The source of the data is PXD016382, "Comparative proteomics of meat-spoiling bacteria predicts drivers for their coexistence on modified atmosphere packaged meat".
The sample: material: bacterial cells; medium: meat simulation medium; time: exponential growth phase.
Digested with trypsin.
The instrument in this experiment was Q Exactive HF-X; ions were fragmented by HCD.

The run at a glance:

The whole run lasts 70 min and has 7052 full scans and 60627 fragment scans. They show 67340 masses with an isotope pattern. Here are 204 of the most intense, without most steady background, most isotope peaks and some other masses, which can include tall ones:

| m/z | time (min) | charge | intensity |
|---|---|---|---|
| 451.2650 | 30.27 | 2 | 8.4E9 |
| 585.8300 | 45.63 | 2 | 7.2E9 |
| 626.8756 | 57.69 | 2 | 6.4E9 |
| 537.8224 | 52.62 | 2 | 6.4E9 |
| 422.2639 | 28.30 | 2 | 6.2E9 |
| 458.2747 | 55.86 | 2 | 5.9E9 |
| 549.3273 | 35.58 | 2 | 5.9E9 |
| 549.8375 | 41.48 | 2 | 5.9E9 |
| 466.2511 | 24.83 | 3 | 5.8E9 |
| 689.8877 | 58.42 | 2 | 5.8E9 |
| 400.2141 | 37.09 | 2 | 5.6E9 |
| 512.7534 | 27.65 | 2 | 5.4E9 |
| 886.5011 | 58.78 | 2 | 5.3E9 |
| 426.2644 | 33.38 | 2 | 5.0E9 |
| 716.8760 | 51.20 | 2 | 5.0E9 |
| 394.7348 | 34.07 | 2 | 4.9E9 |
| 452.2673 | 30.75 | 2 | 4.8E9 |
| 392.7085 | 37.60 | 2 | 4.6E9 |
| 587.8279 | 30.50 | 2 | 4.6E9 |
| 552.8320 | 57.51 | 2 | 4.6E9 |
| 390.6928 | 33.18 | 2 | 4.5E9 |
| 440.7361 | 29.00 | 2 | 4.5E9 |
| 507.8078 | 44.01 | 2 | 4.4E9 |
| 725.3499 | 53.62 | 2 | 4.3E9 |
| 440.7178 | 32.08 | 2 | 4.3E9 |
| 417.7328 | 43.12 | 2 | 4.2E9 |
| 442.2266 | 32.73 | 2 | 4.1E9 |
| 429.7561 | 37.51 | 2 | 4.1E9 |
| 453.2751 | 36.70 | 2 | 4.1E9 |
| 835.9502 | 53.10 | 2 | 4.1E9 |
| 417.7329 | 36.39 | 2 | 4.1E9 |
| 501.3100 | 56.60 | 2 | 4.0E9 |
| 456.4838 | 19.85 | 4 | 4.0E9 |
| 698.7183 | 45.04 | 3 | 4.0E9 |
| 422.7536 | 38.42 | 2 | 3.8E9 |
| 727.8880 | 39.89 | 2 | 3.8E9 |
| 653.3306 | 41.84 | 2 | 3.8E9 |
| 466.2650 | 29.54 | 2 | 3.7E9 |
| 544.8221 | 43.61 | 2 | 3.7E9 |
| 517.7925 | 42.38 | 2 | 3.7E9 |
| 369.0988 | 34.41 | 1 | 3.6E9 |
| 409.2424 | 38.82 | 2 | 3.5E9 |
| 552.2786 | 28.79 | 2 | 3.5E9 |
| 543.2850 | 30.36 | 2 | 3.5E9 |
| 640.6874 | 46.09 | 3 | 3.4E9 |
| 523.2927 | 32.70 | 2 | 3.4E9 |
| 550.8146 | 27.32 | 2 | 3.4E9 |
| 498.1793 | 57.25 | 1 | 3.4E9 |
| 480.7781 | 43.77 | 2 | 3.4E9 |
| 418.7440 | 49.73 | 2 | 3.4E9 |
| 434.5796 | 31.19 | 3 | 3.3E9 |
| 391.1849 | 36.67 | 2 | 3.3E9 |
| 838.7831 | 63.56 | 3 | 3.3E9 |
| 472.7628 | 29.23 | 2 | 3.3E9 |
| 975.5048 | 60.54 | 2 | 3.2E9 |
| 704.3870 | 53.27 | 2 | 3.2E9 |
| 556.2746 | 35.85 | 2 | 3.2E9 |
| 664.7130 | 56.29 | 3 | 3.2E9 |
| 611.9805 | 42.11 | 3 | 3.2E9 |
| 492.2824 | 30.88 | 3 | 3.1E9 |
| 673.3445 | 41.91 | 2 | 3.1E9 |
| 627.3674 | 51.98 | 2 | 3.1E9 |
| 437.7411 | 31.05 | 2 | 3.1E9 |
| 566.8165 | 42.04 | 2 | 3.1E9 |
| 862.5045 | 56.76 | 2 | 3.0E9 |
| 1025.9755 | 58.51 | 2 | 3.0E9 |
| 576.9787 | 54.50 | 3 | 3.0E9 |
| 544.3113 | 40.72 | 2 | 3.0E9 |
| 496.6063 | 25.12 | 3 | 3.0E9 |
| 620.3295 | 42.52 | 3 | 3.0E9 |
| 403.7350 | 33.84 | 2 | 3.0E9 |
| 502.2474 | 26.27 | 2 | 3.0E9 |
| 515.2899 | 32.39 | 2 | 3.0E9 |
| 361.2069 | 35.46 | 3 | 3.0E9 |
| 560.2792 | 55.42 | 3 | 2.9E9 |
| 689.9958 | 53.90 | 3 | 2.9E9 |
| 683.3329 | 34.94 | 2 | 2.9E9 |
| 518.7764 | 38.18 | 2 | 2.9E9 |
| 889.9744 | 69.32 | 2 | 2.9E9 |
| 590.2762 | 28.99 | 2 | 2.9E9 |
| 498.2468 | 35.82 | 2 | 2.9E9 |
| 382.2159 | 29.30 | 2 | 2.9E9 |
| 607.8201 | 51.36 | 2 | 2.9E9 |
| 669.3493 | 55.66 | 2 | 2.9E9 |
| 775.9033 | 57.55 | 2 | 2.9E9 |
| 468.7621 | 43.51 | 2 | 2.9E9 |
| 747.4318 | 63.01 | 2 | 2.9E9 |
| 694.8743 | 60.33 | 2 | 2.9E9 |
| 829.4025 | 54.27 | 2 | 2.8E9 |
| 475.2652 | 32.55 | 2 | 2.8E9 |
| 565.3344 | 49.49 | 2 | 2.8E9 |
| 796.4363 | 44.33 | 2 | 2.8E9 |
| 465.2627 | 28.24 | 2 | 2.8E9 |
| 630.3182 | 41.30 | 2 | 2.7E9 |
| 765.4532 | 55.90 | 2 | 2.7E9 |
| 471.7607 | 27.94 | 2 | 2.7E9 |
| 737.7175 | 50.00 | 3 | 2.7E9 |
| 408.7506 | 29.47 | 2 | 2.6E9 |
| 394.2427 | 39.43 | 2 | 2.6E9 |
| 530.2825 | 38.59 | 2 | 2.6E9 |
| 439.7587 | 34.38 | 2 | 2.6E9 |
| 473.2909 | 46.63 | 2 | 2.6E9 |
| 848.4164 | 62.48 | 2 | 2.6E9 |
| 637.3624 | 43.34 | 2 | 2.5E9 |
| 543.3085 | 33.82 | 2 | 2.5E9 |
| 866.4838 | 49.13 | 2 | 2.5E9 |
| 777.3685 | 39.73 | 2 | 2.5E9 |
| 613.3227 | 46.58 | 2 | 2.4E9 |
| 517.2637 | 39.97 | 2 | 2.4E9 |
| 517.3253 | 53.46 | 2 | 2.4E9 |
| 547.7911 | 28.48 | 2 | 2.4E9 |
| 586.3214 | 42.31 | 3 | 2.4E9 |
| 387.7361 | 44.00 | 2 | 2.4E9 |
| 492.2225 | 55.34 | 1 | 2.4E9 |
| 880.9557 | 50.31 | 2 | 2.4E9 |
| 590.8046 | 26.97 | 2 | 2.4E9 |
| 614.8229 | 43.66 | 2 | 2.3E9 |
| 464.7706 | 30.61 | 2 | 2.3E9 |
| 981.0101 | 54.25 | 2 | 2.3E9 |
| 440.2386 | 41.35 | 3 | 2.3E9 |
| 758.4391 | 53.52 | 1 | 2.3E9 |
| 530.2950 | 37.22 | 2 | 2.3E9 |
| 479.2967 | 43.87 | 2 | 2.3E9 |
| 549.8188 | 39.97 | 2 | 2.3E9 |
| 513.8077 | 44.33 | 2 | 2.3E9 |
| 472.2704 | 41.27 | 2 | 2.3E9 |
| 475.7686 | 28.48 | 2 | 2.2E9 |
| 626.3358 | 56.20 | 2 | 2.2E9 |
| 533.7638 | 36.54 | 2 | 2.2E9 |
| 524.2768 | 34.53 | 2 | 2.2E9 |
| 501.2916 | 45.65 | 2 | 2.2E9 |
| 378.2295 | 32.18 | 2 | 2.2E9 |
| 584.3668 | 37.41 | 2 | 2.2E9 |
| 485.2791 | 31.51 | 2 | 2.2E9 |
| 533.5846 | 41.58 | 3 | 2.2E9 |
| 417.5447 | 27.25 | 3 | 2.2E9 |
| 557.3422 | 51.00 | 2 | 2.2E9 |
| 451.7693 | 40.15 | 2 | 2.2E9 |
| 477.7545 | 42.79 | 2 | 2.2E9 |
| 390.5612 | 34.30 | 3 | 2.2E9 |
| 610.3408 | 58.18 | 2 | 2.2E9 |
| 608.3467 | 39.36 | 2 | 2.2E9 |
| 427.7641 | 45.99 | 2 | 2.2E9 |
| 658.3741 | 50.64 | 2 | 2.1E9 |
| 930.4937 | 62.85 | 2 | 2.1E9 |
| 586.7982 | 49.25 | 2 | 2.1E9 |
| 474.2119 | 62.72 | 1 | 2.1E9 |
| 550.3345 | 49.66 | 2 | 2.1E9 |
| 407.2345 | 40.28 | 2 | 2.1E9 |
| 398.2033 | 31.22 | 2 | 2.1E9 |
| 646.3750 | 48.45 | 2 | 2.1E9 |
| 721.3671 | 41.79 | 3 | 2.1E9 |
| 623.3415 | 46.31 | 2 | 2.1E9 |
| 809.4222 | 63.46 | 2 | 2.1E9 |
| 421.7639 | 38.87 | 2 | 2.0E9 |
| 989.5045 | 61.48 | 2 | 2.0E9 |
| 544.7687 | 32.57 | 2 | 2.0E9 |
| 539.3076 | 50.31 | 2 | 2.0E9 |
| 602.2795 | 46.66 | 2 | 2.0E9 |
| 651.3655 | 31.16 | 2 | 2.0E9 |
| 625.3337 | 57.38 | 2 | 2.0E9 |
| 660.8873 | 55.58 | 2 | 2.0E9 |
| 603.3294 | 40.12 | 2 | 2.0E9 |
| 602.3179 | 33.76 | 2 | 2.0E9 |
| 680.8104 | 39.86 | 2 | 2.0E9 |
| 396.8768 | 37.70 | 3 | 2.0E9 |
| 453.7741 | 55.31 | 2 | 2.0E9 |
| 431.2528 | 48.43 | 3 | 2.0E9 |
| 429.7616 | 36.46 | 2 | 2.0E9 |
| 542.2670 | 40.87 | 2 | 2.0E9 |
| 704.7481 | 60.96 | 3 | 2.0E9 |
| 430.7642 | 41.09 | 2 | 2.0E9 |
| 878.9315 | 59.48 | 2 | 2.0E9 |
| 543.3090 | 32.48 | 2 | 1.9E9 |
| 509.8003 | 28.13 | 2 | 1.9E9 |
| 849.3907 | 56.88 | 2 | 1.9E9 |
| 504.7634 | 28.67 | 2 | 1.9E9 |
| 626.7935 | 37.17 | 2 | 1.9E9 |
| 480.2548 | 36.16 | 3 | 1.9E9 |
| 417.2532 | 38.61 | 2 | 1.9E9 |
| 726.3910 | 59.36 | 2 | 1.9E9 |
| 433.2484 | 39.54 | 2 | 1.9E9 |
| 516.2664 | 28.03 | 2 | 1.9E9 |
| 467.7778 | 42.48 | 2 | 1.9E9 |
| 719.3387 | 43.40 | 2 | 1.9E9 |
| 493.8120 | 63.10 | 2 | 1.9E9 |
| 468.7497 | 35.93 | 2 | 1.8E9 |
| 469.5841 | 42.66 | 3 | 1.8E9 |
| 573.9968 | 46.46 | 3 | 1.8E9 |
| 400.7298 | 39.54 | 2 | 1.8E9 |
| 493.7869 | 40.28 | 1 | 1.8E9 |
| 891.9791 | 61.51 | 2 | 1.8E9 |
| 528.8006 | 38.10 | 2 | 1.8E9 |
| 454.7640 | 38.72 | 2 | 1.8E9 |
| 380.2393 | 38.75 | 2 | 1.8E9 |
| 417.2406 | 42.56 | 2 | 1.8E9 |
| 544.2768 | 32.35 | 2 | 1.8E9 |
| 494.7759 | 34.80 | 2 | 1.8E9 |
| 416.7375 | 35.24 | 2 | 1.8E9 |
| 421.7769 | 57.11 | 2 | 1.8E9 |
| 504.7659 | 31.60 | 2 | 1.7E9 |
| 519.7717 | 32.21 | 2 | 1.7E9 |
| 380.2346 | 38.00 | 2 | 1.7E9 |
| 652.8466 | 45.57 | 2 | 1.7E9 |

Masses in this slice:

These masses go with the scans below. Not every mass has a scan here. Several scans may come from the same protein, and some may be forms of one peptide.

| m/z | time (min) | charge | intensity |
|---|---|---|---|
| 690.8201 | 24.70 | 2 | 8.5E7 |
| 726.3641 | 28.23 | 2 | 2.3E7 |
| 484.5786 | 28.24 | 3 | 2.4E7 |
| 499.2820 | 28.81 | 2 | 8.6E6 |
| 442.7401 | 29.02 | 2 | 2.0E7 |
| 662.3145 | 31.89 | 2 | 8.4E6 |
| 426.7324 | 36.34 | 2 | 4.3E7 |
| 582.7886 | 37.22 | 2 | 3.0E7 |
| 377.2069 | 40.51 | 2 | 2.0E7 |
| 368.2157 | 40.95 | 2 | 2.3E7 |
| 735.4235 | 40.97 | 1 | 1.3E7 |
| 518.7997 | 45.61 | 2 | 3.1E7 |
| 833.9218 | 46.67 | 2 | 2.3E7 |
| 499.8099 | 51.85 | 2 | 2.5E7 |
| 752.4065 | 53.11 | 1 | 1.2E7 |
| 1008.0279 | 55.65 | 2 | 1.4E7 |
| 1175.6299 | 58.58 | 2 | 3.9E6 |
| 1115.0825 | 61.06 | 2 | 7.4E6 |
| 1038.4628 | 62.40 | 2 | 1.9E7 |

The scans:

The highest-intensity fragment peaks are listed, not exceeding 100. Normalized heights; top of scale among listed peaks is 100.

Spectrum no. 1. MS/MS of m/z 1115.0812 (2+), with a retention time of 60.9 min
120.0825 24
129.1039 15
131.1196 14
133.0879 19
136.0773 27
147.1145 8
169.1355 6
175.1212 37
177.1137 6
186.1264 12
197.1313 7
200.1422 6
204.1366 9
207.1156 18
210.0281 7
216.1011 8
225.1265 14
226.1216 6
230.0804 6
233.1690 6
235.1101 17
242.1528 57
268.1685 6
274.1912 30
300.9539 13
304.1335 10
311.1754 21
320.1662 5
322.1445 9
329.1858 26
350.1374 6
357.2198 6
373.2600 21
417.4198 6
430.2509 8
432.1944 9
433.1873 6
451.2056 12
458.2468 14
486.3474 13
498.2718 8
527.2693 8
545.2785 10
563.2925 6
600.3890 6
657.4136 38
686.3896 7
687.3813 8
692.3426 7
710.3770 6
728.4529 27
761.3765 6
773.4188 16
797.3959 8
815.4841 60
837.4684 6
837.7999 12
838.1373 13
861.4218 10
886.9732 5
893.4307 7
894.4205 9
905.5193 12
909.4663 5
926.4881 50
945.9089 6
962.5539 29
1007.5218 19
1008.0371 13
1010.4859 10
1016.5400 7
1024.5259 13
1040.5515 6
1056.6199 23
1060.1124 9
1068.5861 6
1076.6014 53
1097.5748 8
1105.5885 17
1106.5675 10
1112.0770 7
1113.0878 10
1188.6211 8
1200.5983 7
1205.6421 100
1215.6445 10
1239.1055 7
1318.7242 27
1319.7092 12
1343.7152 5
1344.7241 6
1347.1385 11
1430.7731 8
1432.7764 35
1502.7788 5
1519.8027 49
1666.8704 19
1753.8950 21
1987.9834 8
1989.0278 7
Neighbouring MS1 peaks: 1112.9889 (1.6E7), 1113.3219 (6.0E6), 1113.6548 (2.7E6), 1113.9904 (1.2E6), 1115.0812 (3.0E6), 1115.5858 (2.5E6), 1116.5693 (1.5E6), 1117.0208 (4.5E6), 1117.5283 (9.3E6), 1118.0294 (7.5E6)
Annotated peaks:
120.0825 F immonium
175.1212 y1
207.1156 int SF-CO
216.1011 int QS
225.1265 b2-NH3
235.1101 int SF
242.1528 b2
274.1912 y2
304.1335 int SFS-H2O
311.1754 b3-H2O
322.1445 int SFS
329.1858 b3
373.2600 y3
458.2468 b4-H2O
486.3474 y4
545.2785 b5-H2O
563.2925 b5
600.3890 y5
657.4136 y6
692.3426 b6-H2O
728.4529 y7
797.3959 b7
815.4841 y8
893.4307 b8-H2O
894.4205 b8-NH3
962.5539 y9
1024.5259 b9
1076.6014 y10
1106.5675 p-NH3++
1188.6211 y11-NH3
1205.6421 y11
1318.7242 y12
1432.7764 y13
1502.7788 y14-NH3
1519.8027 y14
1666.8704 y15
1753.8950 y16
1987.9834 y18
Best candidate: IQSFSFSNIENFSAGNLVVR
Chance of being right: 99%

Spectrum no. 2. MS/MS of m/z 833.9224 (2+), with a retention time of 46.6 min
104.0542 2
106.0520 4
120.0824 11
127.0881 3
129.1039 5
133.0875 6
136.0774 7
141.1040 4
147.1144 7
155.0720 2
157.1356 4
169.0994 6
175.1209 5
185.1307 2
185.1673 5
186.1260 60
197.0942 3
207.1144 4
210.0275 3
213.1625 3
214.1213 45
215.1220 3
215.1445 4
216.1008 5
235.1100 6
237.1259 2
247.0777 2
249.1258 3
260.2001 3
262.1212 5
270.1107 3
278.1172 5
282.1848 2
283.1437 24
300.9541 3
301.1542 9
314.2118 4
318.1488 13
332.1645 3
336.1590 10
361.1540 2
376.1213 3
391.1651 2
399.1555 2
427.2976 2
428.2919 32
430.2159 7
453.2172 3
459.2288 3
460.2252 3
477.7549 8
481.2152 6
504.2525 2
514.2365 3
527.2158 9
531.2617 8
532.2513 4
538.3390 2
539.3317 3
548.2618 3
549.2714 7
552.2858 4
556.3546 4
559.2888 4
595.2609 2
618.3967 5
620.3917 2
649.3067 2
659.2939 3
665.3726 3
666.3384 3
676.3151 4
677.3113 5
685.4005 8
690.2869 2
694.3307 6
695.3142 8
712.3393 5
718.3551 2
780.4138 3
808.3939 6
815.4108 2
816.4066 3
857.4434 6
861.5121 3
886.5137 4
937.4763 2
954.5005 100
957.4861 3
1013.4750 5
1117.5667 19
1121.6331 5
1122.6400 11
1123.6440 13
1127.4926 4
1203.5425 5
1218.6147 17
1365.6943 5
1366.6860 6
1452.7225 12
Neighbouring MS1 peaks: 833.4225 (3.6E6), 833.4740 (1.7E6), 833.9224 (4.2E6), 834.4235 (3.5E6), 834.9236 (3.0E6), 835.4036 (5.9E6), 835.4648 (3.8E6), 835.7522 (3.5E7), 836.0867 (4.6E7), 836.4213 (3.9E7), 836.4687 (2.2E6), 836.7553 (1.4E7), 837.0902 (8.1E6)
Annotated peaks:
120.0824 F immonium
129.1039 y1-H2O
136.0774 Y immonium
141.1040 int PA-CO
147.1144 y1
157.1356 int AL-CO
169.0994 int PA
185.1307 int AL
186.1260 a2
197.0942 b2-NH3
207.1144 int SF-CO
214.1213 b2
215.1220 b2 iso1
235.1100 int SF
249.1258 int FT
260.2001 y2
270.1107 int PGD
282.1848 int PAL
283.1437 b3-H2O
301.1542 b3
314.2118 y3-NH3
318.1488 int YPG
336.1590 int SFT
399.1555 int PGDE
428.2919 y4
430.2159 b4-H2O
477.7549 y9++
527.2158 int PGDEQ
531.2617 b5-H2O
532.2513 b5-NH3
539.3317 y5-NH3
549.2714 b5
556.3546 y5
559.2888 y10++
685.4005 y6
694.3307 b6-H2O
695.3142 b6-NH3
712.3393 b6
718.3551 y13-NH3++
857.4434 y8
937.4763 y9-NH3
954.5005 y9
1117.5667 y10
1218.6147 y11
1365.6943 y12
1366.6860 y12 iso1
1452.7225 y13
Best candidate: NVSFTYPGDEQPALK picked at isotope +1
Chance of being right: 99%

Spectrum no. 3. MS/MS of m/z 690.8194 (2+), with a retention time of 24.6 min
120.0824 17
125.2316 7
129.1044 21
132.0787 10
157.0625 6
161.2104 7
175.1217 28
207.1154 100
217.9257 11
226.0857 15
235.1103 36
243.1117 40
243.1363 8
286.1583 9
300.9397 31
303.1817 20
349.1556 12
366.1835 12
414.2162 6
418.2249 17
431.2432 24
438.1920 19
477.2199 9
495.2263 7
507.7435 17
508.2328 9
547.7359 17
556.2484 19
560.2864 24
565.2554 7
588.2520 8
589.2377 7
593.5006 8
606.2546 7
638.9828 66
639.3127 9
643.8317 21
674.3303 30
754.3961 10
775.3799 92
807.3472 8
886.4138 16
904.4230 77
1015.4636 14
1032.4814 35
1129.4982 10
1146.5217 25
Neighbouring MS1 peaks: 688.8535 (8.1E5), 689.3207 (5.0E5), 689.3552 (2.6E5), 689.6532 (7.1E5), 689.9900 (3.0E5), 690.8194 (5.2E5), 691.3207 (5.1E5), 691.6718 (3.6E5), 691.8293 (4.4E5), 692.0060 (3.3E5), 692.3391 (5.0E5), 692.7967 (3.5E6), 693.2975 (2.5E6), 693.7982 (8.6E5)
Annotated peaks:
120.0824 F immonium
175.1217 y1
207.1154 a2
235.1103 b2
243.1117 int NQ
286.1583 y2-NH3
303.1817 y2
349.1556 b3
414.2162 y3-NH3
431.2432 y3
477.2199 b4
507.7435 y8-H2O++
508.2328 y8-NH3++
560.2864 y4
565.2554 y9-NH3++
588.2520 b5-H2O
589.2377 b5-NH3
606.2546 b5
674.3303 y5
775.3799 y6
886.4138 y7-H2O
904.4230 y7
1015.4636 y8-NH3
1032.4814 y8
1129.4982 y9-NH3
1146.5217 y9
Best candidate: SFNQETNEQQR
Chance of being right: 99%

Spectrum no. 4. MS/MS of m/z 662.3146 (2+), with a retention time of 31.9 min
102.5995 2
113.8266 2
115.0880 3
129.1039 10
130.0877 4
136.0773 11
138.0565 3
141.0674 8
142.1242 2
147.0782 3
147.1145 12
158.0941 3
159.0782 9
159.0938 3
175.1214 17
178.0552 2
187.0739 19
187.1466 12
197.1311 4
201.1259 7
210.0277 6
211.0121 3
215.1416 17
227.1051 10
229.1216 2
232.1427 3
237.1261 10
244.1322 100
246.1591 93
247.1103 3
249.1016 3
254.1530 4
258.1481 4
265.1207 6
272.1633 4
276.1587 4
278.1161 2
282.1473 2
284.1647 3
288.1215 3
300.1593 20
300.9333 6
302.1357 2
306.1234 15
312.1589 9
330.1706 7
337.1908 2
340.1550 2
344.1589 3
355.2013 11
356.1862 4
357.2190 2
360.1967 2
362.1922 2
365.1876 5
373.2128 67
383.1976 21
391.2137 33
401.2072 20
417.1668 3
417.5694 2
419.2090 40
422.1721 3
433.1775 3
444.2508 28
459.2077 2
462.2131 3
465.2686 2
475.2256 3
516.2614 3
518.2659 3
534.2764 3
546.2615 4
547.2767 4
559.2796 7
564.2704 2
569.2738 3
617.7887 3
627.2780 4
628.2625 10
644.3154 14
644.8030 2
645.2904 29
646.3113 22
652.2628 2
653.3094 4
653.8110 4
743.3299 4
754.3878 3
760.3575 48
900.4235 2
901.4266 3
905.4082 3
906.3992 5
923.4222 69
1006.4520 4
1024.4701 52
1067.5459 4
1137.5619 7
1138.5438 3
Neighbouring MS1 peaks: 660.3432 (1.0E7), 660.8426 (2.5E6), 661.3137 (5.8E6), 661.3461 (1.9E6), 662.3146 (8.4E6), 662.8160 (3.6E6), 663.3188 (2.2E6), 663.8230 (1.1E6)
Annotated peaks:
129.1039 y1-H2O
130.0877 y1-NH3
136.0773 Y immonium
147.1145 y1
159.0782 a2
187.0739 b2
187.1466 int LT-CO
197.1311 int LT-H2O
201.1259 int DL-CO
215.1416 int LT
227.1051 int PE
229.1216 int DL
237.1261 int TY-CO
247.1103 int TY-H2O
258.1481 y2-H2O
265.1207 int TY
272.1633 a3
276.1587 y2
278.1161 int YN
282.1473 b3-H2O
300.1593 b3
312.1589 int DLT-H2O
330.1706 int DLT
355.2013 y3-H2O
356.1862 y3-NH3
373.2128 y3
383.1976 b4-H2O
401.2072 b4
444.2508 y4
462.2131 y8++
546.2615 b5-H2O
559.2796 y5
564.2704 b5
617.7887 y11-H2O++
646.3113 y6
653.3094 p-H2O++
653.8110 p-H2O++ iso1
743.3299 y7-NH3
760.3575 y7
905.4082 y8-H2O
906.3992 y8-NH3
923.4222 y8
1006.4520 y9-H2O
1024.4701 y9
1137.5619 y10
Best candidate: ADLTYNSDAPEK
Chance of being right: 99%

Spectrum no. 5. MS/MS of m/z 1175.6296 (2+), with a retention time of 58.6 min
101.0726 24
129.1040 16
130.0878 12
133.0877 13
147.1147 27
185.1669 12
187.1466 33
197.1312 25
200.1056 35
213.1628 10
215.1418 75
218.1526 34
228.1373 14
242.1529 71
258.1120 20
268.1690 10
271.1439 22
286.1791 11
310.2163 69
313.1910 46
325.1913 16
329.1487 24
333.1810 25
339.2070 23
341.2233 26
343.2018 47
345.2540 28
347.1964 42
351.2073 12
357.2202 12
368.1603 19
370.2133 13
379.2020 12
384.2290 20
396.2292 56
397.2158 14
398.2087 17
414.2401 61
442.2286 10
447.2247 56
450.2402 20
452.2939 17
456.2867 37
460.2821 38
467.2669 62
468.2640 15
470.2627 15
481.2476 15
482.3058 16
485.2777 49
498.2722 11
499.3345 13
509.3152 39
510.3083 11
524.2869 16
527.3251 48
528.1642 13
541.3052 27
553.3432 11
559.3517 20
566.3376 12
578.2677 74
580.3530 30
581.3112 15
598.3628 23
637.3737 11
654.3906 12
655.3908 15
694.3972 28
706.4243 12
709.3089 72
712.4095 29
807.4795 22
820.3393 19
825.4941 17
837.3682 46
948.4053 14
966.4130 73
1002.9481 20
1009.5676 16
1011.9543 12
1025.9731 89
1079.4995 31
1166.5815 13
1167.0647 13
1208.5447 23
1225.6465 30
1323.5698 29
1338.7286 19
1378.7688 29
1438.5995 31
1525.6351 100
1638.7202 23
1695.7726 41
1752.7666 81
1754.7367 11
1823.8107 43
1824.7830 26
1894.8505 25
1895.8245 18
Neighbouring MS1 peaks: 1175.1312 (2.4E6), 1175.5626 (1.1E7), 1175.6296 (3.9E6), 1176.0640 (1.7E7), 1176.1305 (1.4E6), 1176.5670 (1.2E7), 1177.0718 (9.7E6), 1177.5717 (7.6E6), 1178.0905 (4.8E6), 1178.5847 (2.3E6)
Annotated peaks:
101.0726 Q immonium
129.1040 y1-H2O
130.0878 y1-NH3
147.1147 y1
185.1669 a2
213.1628 b2
341.2233 b3
347.1964 y3
460.2821 y4
470.2627 b4
541.3052 b5
559.3517 y5
654.3906 b6
655.3908 b6 iso1
706.4243 y6
1009.5676 y9
1225.6465 y11
1338.7286 y12
Best candidate: LVQEALNNELSETTTFVIAEK picked at isotope +1
Chance of being right: 85%
Also possible: another sequence or form - 15%

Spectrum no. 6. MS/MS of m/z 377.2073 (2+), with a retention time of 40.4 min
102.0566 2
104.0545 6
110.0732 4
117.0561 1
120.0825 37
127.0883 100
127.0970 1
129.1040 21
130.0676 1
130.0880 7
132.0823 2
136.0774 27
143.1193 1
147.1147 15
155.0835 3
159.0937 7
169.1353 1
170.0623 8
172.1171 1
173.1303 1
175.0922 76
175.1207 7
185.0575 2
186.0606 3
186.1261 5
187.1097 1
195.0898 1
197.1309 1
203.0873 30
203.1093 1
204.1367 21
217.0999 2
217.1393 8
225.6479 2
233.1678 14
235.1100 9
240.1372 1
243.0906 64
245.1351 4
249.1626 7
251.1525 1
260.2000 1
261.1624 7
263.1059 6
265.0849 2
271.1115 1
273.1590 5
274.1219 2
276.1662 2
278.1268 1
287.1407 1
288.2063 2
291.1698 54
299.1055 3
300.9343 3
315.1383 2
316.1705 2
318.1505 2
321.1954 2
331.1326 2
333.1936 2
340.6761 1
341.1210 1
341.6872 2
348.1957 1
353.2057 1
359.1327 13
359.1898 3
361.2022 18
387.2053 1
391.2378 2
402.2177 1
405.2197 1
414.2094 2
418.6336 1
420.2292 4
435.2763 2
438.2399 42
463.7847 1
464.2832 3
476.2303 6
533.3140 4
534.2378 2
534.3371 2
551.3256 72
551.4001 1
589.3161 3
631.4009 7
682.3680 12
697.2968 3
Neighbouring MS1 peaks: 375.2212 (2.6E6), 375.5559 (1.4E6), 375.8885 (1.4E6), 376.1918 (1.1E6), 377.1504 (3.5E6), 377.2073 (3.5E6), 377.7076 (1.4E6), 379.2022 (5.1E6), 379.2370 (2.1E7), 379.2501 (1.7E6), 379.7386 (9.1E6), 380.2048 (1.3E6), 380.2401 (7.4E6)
Annotated peaks:
104.0545 M immonium
120.0825 F immonium
129.1040 y1-H2O
130.0880 y1-NH3
147.1147 y1
175.0922 a2
186.1261 y2-H2O
187.1097 y2-NH3
203.0873 b2
204.1367 y2
217.0999 int FS-H2O
217.1393 int ML-CO
233.1678 int LF-CO
235.1100 int FS
245.1351 int ML
261.1624 int LF
273.1590 y3-H2O
276.1662 y5++
291.1698 y3
316.1705 b3
341.6872 y6++
348.1957 int LFS
405.2197 int LFSG
420.2292 y4-H2O
438.2399 y4
533.3140 y5-H2O
551.3256 y5
682.3680 y6
Best candidate: AMLFSGK
Chance of being right: 99%

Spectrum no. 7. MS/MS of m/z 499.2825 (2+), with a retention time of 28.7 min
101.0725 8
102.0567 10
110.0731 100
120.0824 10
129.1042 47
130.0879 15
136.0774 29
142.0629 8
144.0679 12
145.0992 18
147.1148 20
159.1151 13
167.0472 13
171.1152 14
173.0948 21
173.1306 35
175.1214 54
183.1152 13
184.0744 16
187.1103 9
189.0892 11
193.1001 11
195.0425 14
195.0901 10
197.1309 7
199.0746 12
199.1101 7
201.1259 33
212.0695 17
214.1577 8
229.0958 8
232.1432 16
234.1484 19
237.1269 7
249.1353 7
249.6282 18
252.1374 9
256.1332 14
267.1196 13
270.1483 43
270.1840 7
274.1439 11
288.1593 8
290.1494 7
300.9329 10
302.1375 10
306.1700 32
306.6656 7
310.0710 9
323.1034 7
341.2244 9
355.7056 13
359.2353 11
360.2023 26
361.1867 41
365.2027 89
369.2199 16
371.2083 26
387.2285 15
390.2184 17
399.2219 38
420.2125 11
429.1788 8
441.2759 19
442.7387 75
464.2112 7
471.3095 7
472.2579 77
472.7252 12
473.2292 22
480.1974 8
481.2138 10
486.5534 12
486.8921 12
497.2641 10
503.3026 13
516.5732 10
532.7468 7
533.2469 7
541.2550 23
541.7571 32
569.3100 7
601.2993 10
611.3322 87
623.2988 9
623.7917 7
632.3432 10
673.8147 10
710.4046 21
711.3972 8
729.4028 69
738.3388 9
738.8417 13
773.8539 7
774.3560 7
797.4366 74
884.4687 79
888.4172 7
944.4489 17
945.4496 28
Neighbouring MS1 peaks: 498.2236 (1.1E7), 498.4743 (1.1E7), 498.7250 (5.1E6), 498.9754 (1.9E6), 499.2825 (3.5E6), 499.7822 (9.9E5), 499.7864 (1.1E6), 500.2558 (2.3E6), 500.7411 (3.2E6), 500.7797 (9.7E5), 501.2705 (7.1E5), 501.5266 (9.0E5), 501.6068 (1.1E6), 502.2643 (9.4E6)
Annotated peaks:
110.0731 H immonium
159.1151 int SV-CO
173.1306 a2
175.1214 y1
183.1152 b2-H2O
187.1103 int SV
201.1259 b2
249.6282 y4++
256.1332 int SSV-H2O
270.1483 b3-H2O
274.1439 int SSV
288.1593 b3
290.1494 y2
306.1700 y5++
355.7056 y6++
359.2353 a4
361.1867 y3
369.2199 b4-H2O
387.2285 b4
390.2184 y7-H2O++
399.2219 y7++
442.7387 y8++
611.3322 y5
710.4046 y6
797.4366 y7
884.4687 y8
Best candidate: ISSVIHADR
Chance of being right: 99%

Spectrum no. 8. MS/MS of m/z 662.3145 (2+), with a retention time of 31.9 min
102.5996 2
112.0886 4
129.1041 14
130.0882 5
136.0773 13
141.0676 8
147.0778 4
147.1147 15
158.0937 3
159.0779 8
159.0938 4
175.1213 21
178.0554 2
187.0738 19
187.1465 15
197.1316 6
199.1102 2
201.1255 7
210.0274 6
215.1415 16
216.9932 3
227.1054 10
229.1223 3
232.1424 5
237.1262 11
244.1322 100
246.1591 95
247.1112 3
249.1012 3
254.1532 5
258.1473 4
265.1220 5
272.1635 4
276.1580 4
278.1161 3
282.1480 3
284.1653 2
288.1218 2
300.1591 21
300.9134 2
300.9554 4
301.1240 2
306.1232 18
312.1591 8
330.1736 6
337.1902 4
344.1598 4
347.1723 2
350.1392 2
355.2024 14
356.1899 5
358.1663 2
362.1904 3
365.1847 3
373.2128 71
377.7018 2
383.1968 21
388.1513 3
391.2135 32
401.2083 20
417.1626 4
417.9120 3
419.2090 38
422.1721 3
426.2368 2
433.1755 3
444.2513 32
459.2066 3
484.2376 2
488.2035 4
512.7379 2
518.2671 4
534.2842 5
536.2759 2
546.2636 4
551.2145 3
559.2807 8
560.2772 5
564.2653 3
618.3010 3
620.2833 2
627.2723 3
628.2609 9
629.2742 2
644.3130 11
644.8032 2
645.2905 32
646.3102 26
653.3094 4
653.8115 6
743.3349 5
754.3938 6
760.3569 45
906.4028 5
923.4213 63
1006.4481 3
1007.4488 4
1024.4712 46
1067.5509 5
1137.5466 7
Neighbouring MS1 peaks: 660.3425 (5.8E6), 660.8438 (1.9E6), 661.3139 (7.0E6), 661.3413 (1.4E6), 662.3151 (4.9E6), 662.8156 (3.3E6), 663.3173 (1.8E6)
Same precursor as scan 4 and at about the same time. Recurring here: that scan's y3, y4, y5, y6, y7, y8, y9 and y10.
Annotated peaks:
129.1041 y1-H2O
130.0882 y1-NH3
136.0773 Y immonium
147.1147 y1
159.0779 a2
187.0738 b2
187.1465 int LT-CO
197.1316 int LT-H2O
199.1102 int PE-CO
201.1255 int DL-CO
215.1415 int LT
227.1054 int PE
229.1223 int DL
237.1262 int TY-CO
247.1112 int TY-H2O
258.1473 y2-H2O
265.1220 int TY
272.1635 a3
276.1580 y2
278.1161 int YN
282.1480 b3-H2O
300.1591 b3
355.2024 y3-H2O
356.1899 y3-NH3
373.2128 y3
383.1968 b4-H2O
388.1513 int NSDA
401.2083 b4
426.2368 y4-H2O
444.2513 y4
512.7379 y9++
546.2636 b5-H2O
559.2807 y5
560.2772 y10-H2O++
646.3102 y6
653.3094 p-H2O++
653.8115 p-H2O++ iso1
743.3349 y7-NH3
760.3569 y7
906.4028 y8-NH3
923.4213 y8
1007.4488 y9-NH3
1024.4712 y9
1137.5466 y10
Best candidate: ADLTYNSDAPEK
Chance of being right: 99%

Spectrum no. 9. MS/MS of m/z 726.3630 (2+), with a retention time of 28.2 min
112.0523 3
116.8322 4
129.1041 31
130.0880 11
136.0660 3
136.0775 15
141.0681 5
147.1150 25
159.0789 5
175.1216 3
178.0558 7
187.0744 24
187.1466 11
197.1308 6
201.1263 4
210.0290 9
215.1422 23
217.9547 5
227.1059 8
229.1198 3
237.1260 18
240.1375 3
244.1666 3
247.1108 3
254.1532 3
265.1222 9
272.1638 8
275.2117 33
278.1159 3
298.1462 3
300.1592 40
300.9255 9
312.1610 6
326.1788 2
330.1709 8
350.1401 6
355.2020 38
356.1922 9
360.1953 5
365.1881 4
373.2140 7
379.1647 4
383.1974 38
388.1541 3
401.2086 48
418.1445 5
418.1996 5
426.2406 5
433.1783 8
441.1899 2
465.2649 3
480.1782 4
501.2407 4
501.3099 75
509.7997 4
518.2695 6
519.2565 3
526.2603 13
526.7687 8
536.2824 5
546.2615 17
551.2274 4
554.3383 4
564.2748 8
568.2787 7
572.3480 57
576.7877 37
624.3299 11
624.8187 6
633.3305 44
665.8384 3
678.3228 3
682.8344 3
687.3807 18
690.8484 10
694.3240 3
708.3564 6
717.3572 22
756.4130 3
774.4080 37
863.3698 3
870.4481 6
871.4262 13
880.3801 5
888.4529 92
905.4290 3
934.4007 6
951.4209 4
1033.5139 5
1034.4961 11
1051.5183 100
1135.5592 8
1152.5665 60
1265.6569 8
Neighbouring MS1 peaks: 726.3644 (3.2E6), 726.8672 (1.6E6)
Against scan 4, the neutral mass is about 128.10 Da heavier. Shared peaks include scan 4's b2, b3, b4, b5 and y1. Shifted by that mass: scan 4's y3 to 501.3099 (y4 here), y4 to 572.3480 (y5 here), y5 to 687.3807 (y6 here), y6 to 774.4080 (y7 here), y7 to 888.4529 (y8 here).
Annotated peaks:
129.1041 y1-H2O
130.0880 y1-NH3
136.0775 Y immonium
147.1150 y1
159.0789 a2
187.0744 b2
187.1466 int LT-CO
197.1308 int LT-H2O
201.1263 int DL-CO
215.1422 int LT
227.1059 int PE
229.1198 int DL
237.1260 int TY-CO
247.1108 int TY-H2O
265.1222 int TY
272.1638 a3
275.2117 y2
278.1159 int YN
298.1462 int APE
300.1592 b3
312.1610 int DLT-H2O
330.1709 int DLT
355.2020 int PEK
373.2140 a4
379.1647 int TYN
383.1974 b4-H2O
388.1541 int NSDA
401.2086 b4
426.2406 int APEK
480.1782 int YNSD
501.3099 y4
526.2603 y9++
536.2824 a5
546.2615 b5-H2O
554.3383 y5-H2O
564.2748 b5
568.2787 y10-NH3++
572.3480 y5
576.7877 y10++
624.3299 y11-H2O++
624.8187 y11-NH3++
633.3305 y11++
678.3228 b6
687.3807 y6
690.8484 y12++
717.3572 p-H2O++
774.4080 y7
870.4481 y8-H2O
871.4262 y8-NH3
880.3801 b8
888.4529 y8
934.4007 b9-NH3
951.4209 b9
1033.5139 y9-H2O
1034.4961 y9-NH3
1051.5183 y9
1152.5665 y10
1265.6569 y11
Best candidate: ADLTYNSDAPEKK
Chance of being right: 99%

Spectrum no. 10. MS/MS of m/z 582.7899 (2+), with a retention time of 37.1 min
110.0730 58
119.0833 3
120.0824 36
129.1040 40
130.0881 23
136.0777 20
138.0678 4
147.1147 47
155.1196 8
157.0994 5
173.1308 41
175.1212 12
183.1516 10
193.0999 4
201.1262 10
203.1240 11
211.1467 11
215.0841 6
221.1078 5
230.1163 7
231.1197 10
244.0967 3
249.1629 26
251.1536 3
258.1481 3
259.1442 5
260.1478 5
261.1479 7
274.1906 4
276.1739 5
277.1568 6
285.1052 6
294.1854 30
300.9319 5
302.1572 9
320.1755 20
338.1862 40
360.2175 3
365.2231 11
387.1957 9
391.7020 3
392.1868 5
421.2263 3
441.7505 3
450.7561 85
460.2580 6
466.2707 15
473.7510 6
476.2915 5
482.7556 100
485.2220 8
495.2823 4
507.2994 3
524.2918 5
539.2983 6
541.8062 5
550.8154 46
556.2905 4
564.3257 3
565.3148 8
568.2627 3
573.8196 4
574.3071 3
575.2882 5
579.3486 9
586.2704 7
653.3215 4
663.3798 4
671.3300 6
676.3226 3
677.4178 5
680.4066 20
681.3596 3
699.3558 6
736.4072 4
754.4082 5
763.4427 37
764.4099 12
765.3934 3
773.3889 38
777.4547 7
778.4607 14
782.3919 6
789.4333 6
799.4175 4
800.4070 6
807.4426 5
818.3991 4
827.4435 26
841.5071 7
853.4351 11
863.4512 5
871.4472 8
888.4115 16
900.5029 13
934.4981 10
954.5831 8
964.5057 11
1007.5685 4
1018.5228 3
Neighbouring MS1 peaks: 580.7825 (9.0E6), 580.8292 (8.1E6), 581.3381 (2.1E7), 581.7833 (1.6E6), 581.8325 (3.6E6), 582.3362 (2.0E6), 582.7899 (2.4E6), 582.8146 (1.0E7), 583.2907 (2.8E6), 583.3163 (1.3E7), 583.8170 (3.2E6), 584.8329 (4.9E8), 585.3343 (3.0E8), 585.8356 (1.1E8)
Annotated peaks:
136.0777 Y immonium
175.1212 y1
249.1629 a2
259.1442 b2-H2O
274.1906 y2
277.1568 b2
387.1957 y7++
392.1868 b3
460.2580 y4
575.2882 y5
676.3226 y6
773.3889 y7
888.4115 y8
Best candidate: LYDPTDGEVR
Chance of being right: 90%
Likely co-fragmented peptide: SLHM[Oxidation]TITAFK (2+), giving y1 147.1147, b2 201.1262, y2 294.1854, b3 338.1862, y3 365.2231, y4 466.2707, b4 485.2220, b5 586.2704, y6 680.4066, b6 699.3558, b7 800.4070, y7 827.4435, b8 871.4472, y8 964.5057

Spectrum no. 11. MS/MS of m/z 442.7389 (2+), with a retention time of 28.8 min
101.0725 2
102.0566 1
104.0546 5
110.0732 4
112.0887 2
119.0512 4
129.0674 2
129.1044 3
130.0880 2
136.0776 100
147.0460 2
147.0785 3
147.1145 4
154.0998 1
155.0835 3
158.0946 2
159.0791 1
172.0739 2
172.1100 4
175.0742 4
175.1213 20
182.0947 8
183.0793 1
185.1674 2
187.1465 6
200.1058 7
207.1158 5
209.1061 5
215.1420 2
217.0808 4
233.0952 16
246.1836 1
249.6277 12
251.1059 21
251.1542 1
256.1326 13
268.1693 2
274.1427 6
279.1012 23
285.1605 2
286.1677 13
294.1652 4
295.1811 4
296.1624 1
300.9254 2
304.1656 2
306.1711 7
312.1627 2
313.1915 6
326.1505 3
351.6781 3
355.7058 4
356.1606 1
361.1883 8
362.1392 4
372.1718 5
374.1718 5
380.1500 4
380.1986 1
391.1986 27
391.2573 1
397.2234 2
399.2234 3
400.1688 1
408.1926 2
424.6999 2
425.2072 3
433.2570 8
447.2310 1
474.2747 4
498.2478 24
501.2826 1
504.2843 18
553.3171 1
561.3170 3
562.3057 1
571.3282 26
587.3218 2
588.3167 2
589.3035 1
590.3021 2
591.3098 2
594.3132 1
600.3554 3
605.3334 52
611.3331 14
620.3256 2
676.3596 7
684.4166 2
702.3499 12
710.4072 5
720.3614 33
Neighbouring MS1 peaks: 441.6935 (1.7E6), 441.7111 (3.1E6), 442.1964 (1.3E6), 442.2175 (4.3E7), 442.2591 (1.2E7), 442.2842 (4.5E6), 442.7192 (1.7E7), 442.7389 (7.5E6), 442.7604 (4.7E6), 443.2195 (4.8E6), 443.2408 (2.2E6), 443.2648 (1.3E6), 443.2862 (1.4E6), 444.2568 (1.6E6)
Compared with scan 7, the neutral mass is about 113.09 Da lighter. Shared peaks include scan 7's y1, y3, y4++, y5, y5++, y6, y6++ and y7++. Shifted by that mass: scan 7's b3 to 175.0742 (b2 here), b4 to 274.1427 (b3 here).
Annotated peaks:
110.0732 H immonium
112.0887 R-NH3 immonium
147.0785 a2
158.0946 y1-NH3
175.0742 b2
175.1213 y1
249.6277 y4++
256.1326 b3-H2O
274.1427 b3
306.1711 y5++
355.7058 y6++
361.1883 y3
399.2234 y7++
498.2478 y4
594.3132 y5-NH3
611.3331 y5
710.4072 y6
Best candidate: SSVIHADR
Chance of being right: 99%

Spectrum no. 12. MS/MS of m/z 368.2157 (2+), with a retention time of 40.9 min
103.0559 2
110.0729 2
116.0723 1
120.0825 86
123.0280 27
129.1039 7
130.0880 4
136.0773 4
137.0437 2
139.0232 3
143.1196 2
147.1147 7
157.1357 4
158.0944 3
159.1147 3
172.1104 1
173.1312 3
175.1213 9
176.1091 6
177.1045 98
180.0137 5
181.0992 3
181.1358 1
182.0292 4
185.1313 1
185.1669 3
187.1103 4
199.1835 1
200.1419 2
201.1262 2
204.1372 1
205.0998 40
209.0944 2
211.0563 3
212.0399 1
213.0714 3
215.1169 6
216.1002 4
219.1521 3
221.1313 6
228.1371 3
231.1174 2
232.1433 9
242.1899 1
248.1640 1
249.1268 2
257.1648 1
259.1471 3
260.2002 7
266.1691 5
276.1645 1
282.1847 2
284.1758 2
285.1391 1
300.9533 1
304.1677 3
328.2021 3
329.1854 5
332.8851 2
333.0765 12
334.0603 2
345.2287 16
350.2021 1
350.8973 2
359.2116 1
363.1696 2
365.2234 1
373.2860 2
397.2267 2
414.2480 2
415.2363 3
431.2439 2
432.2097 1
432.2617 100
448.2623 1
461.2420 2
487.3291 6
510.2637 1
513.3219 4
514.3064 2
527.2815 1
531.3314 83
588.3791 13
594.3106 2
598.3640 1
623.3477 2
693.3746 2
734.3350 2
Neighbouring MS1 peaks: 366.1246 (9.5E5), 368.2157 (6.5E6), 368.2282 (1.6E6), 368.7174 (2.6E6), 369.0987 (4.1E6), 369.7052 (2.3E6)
Annotated peaks:
120.0825 F immonium
158.0944 y1-NH3
159.1147 int VS-CO
173.1312 int SL-CO
175.1213 y1
177.1045 a2
187.1103 int VS
201.1262 int SL
205.0998 b2
215.1169 y2-NH3
232.1433 y2
257.1648 y5-H2O++
266.1691 y5++
304.1677 b3
328.2021 y3-NH3
345.2287 y3
359.2116 p-H2O++
414.2480 y4-H2O
415.2363 y4-NH3
432.2617 y4
513.3219 y5-H2O
514.3064 y5-NH3
531.3314 y5
Best candidate: GFVSLGR
Chance of being right: 95%

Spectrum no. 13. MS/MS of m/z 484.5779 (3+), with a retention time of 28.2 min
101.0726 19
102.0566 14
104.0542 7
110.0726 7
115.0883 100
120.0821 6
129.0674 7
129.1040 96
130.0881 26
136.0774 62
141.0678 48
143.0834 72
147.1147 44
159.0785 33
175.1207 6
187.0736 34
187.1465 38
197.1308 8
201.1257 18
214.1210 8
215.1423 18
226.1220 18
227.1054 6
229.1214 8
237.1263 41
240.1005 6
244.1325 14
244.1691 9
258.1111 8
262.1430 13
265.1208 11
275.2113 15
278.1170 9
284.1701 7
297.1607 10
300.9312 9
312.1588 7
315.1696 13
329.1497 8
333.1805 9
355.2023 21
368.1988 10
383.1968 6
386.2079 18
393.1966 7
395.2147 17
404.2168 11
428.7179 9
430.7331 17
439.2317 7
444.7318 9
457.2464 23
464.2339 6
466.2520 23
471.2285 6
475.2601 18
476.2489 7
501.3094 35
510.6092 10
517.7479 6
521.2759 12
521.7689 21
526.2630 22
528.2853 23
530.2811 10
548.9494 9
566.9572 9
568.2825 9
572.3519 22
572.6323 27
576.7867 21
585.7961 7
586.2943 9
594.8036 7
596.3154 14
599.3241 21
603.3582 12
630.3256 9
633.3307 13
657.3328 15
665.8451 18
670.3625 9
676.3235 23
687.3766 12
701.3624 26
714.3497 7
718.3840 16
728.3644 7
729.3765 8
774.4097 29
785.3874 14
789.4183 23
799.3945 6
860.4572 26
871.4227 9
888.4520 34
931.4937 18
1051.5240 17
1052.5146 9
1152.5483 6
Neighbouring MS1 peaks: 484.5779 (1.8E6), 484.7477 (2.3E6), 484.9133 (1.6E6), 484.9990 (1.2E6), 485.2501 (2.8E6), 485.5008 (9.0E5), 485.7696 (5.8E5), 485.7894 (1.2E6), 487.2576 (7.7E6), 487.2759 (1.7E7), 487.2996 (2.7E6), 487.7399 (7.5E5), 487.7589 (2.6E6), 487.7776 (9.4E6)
The same neutral mass as scan 9, in a different charge state and at about the same time. The peaks in common include that scan's y5, y6, y7, y8, y9, y9++, y10++ and y11++.
Annotated peaks:
102.0566 E immonium
129.1040 y1-H2O
130.0881 y1-NH3
136.0774 Y immonium
147.1147 y1
159.0785 a2
187.0736 b2
275.2113 y2
355.2023 int PEK
383.1968 b4-H2O
444.7318 y8++
501.3094 y4
517.7479 y9-NH3++
526.2630 y9++
572.3519 y5
576.7867 y10++
633.3307 y11++
687.3766 y6
774.4097 y7
871.4227 y8-NH3
888.4520 y8
1051.5240 y9
Best candidate: ADLTYNSDAPEKK
Chance of being right: 99%

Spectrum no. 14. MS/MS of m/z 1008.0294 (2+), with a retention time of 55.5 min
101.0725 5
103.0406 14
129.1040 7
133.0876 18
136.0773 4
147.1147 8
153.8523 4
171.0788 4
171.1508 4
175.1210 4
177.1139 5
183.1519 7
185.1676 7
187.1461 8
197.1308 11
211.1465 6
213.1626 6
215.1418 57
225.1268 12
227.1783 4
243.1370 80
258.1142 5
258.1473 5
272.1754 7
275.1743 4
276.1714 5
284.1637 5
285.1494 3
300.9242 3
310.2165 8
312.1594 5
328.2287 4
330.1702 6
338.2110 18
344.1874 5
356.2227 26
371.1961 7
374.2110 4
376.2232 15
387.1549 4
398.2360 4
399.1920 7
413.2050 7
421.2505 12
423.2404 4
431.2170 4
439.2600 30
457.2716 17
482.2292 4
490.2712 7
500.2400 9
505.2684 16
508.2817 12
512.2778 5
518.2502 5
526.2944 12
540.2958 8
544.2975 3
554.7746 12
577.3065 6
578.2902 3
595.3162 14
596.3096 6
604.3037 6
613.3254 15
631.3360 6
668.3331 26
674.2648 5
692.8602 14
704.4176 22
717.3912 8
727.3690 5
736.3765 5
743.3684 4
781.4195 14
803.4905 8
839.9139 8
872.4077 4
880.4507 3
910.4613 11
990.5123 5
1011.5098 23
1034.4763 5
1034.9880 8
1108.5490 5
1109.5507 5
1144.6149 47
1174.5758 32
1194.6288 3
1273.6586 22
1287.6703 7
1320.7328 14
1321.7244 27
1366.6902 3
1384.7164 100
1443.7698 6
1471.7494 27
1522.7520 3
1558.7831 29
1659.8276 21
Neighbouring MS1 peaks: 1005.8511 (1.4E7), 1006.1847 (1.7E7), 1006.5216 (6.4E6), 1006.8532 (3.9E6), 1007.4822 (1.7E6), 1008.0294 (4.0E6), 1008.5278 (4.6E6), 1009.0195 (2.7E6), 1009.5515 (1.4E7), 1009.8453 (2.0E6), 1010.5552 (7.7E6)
Annotated peaks:
101.0725 Q immonium
129.1040 y1-H2O
136.0773 Y immonium
147.1147 y1
183.1519 int PI-CO
211.1465 int PI
215.1418 a2
225.1268 b2-H2O
227.1783 int LL
243.1370 b2
258.1473 y2-NH3
275.1743 y2
328.2287 a3
338.2110 b3-H2O
344.1874 int TEI
356.2227 b3
374.2110 int PIY
376.2232 y3
439.2600 b4-H2O
457.2716 b4
505.2684 y4
526.2944 b5-H2O
604.3037 int PIYTE
613.3254 b6-H2O
631.3360 b6
668.3331 y5
692.8602 y11++
717.3912 int PIYTEI
727.3690 y12-H2O++
736.3765 y12++
781.4195 y6
910.4613 y7
1011.5098 y8
1174.5758 y9
1287.6703 y10
1384.7164 y11
1471.7494 y12
1558.7831 y13
1659.8276 y14
Best candidate: ELLTSSPIYTEIYETQK
Chance of being right: 99%

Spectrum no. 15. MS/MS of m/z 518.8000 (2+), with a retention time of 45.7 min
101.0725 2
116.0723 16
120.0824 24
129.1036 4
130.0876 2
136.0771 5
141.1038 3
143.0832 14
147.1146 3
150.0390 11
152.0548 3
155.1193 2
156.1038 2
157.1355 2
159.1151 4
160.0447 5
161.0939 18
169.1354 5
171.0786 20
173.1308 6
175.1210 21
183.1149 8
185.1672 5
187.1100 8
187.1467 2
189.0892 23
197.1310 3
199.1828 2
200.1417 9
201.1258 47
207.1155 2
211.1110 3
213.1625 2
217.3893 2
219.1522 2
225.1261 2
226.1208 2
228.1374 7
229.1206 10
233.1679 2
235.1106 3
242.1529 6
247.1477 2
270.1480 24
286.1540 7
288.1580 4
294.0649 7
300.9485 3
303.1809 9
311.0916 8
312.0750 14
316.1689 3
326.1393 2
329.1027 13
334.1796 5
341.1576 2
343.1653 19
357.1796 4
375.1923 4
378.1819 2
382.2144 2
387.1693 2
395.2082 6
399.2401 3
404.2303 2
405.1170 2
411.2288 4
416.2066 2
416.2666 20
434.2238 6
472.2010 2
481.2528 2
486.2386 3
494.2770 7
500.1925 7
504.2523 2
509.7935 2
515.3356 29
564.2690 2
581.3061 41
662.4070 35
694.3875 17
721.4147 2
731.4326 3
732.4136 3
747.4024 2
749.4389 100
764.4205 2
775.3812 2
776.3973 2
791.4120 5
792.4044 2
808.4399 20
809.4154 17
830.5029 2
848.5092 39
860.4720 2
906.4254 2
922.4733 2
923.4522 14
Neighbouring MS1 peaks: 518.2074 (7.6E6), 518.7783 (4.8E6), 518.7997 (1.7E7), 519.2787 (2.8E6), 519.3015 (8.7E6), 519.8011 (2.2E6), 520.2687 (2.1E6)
Annotated peaks:
101.0725 Q immonium
120.0824 F immonium
159.1151 int VS-CO
161.0939 a2
171.0786 b2-H2O
173.1308 int TV-CO
175.1210 y1
183.1149 int TV-H2O
185.1672 int VL-CO
187.1100 int VS
189.0892 b2
201.1258 int TV
207.1155 int SF-CO
213.1625 int VL
219.1522 int FV-CO
235.1106 int SF
242.1529 int LQ
247.1477 int FV
270.1480 b3-H2O
286.1540 y2-NH3
288.1580 b3
303.1809 y2
316.1689 int VSF-H2O
334.1796 int VSF
357.1796 b4-H2O
375.1923 b4
399.2401 y3-NH3
416.2666 y3
504.2523 b5-H2O
509.7935 p-H2O++
515.3356 y4
662.4070 y5
731.4326 y6-H2O
732.4136 y6-NH3
749.4389 y6
830.5029 y7-H2O
848.5092 y7
Best candidate: STVSFVLQR
Chance of being right: 99%
Likely co-fragmented peptide: DINLSVYGR (2+), giving b2 229.1206, b3 343.1653, y3 395.2082, y4 494.2770, y7 808.4399

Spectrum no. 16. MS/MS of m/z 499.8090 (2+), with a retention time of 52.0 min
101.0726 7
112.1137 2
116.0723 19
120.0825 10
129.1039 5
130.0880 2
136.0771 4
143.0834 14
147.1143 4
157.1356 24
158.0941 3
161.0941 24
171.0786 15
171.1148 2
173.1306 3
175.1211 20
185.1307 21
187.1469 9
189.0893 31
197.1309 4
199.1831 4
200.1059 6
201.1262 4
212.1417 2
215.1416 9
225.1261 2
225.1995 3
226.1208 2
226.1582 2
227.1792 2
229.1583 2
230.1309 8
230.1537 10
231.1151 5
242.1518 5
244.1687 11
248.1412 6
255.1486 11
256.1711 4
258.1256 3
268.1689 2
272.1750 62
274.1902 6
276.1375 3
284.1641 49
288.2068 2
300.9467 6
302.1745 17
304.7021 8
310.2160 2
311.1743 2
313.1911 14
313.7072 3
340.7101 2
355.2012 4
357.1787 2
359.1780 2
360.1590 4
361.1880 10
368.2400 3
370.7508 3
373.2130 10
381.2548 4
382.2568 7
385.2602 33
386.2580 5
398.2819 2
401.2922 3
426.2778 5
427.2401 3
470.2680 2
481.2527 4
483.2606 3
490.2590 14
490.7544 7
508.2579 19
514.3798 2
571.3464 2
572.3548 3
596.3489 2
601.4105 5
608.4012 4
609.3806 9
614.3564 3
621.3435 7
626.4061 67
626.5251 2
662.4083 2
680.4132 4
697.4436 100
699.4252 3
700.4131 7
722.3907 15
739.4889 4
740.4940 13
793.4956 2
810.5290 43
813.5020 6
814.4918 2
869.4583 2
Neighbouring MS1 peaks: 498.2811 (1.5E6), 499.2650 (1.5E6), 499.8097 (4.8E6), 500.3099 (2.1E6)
Annotated peaks:
101.0726 Q immonium
157.1356 int LA-CO
158.0941 y1-NH3
161.0941 a2
171.0786 b2-H2O
175.1211 y1
185.1307 int LA
187.1469 int TL-CO
189.0893 b2
197.1309 int TL-H2O
199.1831 int LI-CO
200.1059 int AQ
215.1416 int TL
227.1792 int LI
242.1518 int QL
255.1486 y2-NH3
272.1750 y2
284.1641 b3-H2O
302.1745 b3
313.1911 int LAQ
313.7072 y5++
340.7101 y6-NH3++
355.2012 b4-H2O
373.2130 b4
385.2602 y3
426.2778 int LAQL
483.2606 b5-H2O
596.3489 b6-H2O
609.3806 y5-NH3
614.3564 b6
626.4061 y5
680.4132 y6-NH3
697.4436 y6
793.4956 y7-NH3
810.5290 y7
Best candidate: STLAQLIPR
Chance of being right: 99%
Likely co-fragmented peptide: QFTLFGER (2+), giving b2 276.1375, y3 361.1880, y4 508.2579, y5 621.3435, y6 722.3907, y7 869.4583

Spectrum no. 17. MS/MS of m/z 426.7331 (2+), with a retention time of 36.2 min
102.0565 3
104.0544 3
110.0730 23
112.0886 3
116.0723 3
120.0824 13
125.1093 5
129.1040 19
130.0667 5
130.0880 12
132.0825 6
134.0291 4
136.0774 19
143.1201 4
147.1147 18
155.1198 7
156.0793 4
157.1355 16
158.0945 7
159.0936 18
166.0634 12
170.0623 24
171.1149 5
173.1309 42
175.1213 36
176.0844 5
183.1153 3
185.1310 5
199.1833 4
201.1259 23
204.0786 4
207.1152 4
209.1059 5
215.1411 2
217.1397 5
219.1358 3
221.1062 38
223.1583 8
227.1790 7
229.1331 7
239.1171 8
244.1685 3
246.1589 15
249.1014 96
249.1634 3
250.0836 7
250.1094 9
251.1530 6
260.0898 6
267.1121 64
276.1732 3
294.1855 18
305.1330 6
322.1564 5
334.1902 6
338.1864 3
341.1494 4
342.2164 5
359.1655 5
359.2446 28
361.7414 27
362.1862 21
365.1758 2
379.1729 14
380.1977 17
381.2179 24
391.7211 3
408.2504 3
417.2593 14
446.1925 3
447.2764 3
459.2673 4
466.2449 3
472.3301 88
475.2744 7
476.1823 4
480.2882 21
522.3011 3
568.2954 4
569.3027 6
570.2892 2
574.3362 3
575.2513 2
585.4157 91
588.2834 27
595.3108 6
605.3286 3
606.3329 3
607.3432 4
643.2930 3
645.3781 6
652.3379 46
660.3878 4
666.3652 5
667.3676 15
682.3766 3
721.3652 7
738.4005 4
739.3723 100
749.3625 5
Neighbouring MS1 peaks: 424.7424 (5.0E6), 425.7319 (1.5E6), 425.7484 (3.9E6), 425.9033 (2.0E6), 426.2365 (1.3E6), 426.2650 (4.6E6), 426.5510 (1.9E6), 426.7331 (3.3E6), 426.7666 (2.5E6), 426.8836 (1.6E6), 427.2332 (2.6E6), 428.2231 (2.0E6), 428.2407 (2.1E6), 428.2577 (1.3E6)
Annotated peaks:
120.0824 F immonium
129.1040 y1-H2O
130.0880 y1-NH3
147.1147 y1
173.1309 a2
183.1153 b2-H2O
201.1259 b2
260.0898 int SGD
276.1732 y2-H2O
294.1855 y2
381.2179 y3
480.2882 y4
595.3108 y5
652.3379 y6
721.3652 y7-H2O
739.3723 y7
Best candidate: LSGDVSFK
Chance of being right: 99%
Likely co-fragmented peptide: EHILLAR (2+), giving y1 175.1213, y2 246.1589, b2 267.1121, y3 359.2446, b3 380.1977, y4 472.3301, y5 585.4157

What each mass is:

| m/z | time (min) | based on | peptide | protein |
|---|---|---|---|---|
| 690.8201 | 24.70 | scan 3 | SFNQETNEQQR | ABC transporter ATP-binding protein (A0AB35FXC8) |
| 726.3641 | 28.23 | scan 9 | ADLTYNSDAPEKK | ABC transporter ATP-binding protein (A0AB35FXC8) |
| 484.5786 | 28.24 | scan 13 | ADLTYNSDAPEKK | ABC transporter ATP-binding protein (A0AB35FXC8) |
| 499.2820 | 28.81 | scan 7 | ISSVIHADR | ABC transporter ATP-binding protein (A0AB35FXC8) |
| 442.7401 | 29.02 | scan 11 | SSVIHADR | ABC transporter ATP-binding protein (A0AB35FXC8) |
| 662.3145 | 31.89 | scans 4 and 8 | ADLTYNSDAPEK | ABC transporter ATP-binding protein (A0AB35FXC8) |
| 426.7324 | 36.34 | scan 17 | LSGDVSFK | ABC transporter ATP-binding protein (A0AB35FXC8) |
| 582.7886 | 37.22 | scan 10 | LYDPTDGEVR | ABC transporter ATP-binding protein (A0AB35FXC8) |
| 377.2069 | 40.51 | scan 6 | AMLFSGK | ABC transporter ATP-binding protein (A0AB35FXC8) |
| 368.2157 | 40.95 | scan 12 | GFVSLGR | ABC transporter ATP-binding protein (A0AB35FXC8) |
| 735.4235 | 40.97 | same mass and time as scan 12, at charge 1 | GFVSLGR | ABC transporter ATP-binding protein (A0AB35FXC8) |
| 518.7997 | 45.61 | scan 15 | STVSFVLQR | ABC transporter ATP-binding protein (A0AB35FXC8) |
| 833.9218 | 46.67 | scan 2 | NVSFTYPGDEQPALK picked at isotope +1 | ABC transporter ATP-binding protein (A0AB35FXC8) |
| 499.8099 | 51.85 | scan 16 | STLAQLIPR | ABC transporter ATP-binding protein (A0AB35FXC8) |
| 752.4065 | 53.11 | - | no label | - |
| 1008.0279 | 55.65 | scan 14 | ELLTSSPIYTEIYETQK | ABC transporter ATP-binding protein (A0AB35FXC8) |
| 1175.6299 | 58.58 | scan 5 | LVQEALNNELSETTTFVIAEK picked at isotope +1 | ABC transporter ATP-binding protein (A0AB35FXC8) |
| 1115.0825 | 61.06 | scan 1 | IQSFSFSNIENFSAGNLVVR | ABC transporter ATP-binding protein (A0AB35FXC8) |
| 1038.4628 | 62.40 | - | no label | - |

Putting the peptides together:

- Scans 1, 2, 3, 4, 5, 6, 7, 8, 9, 10, 11, 12, 13, 14, 15, 16 and 17: 15 peptides of ABC transporter ATP-binding protein (KII88_01765, A0AB35FXC8). These scans cover residues 95-114, 206-216, 298-304, 313-348, 371-389, 405-420, 505-534 and 551-567 of its 572 residues.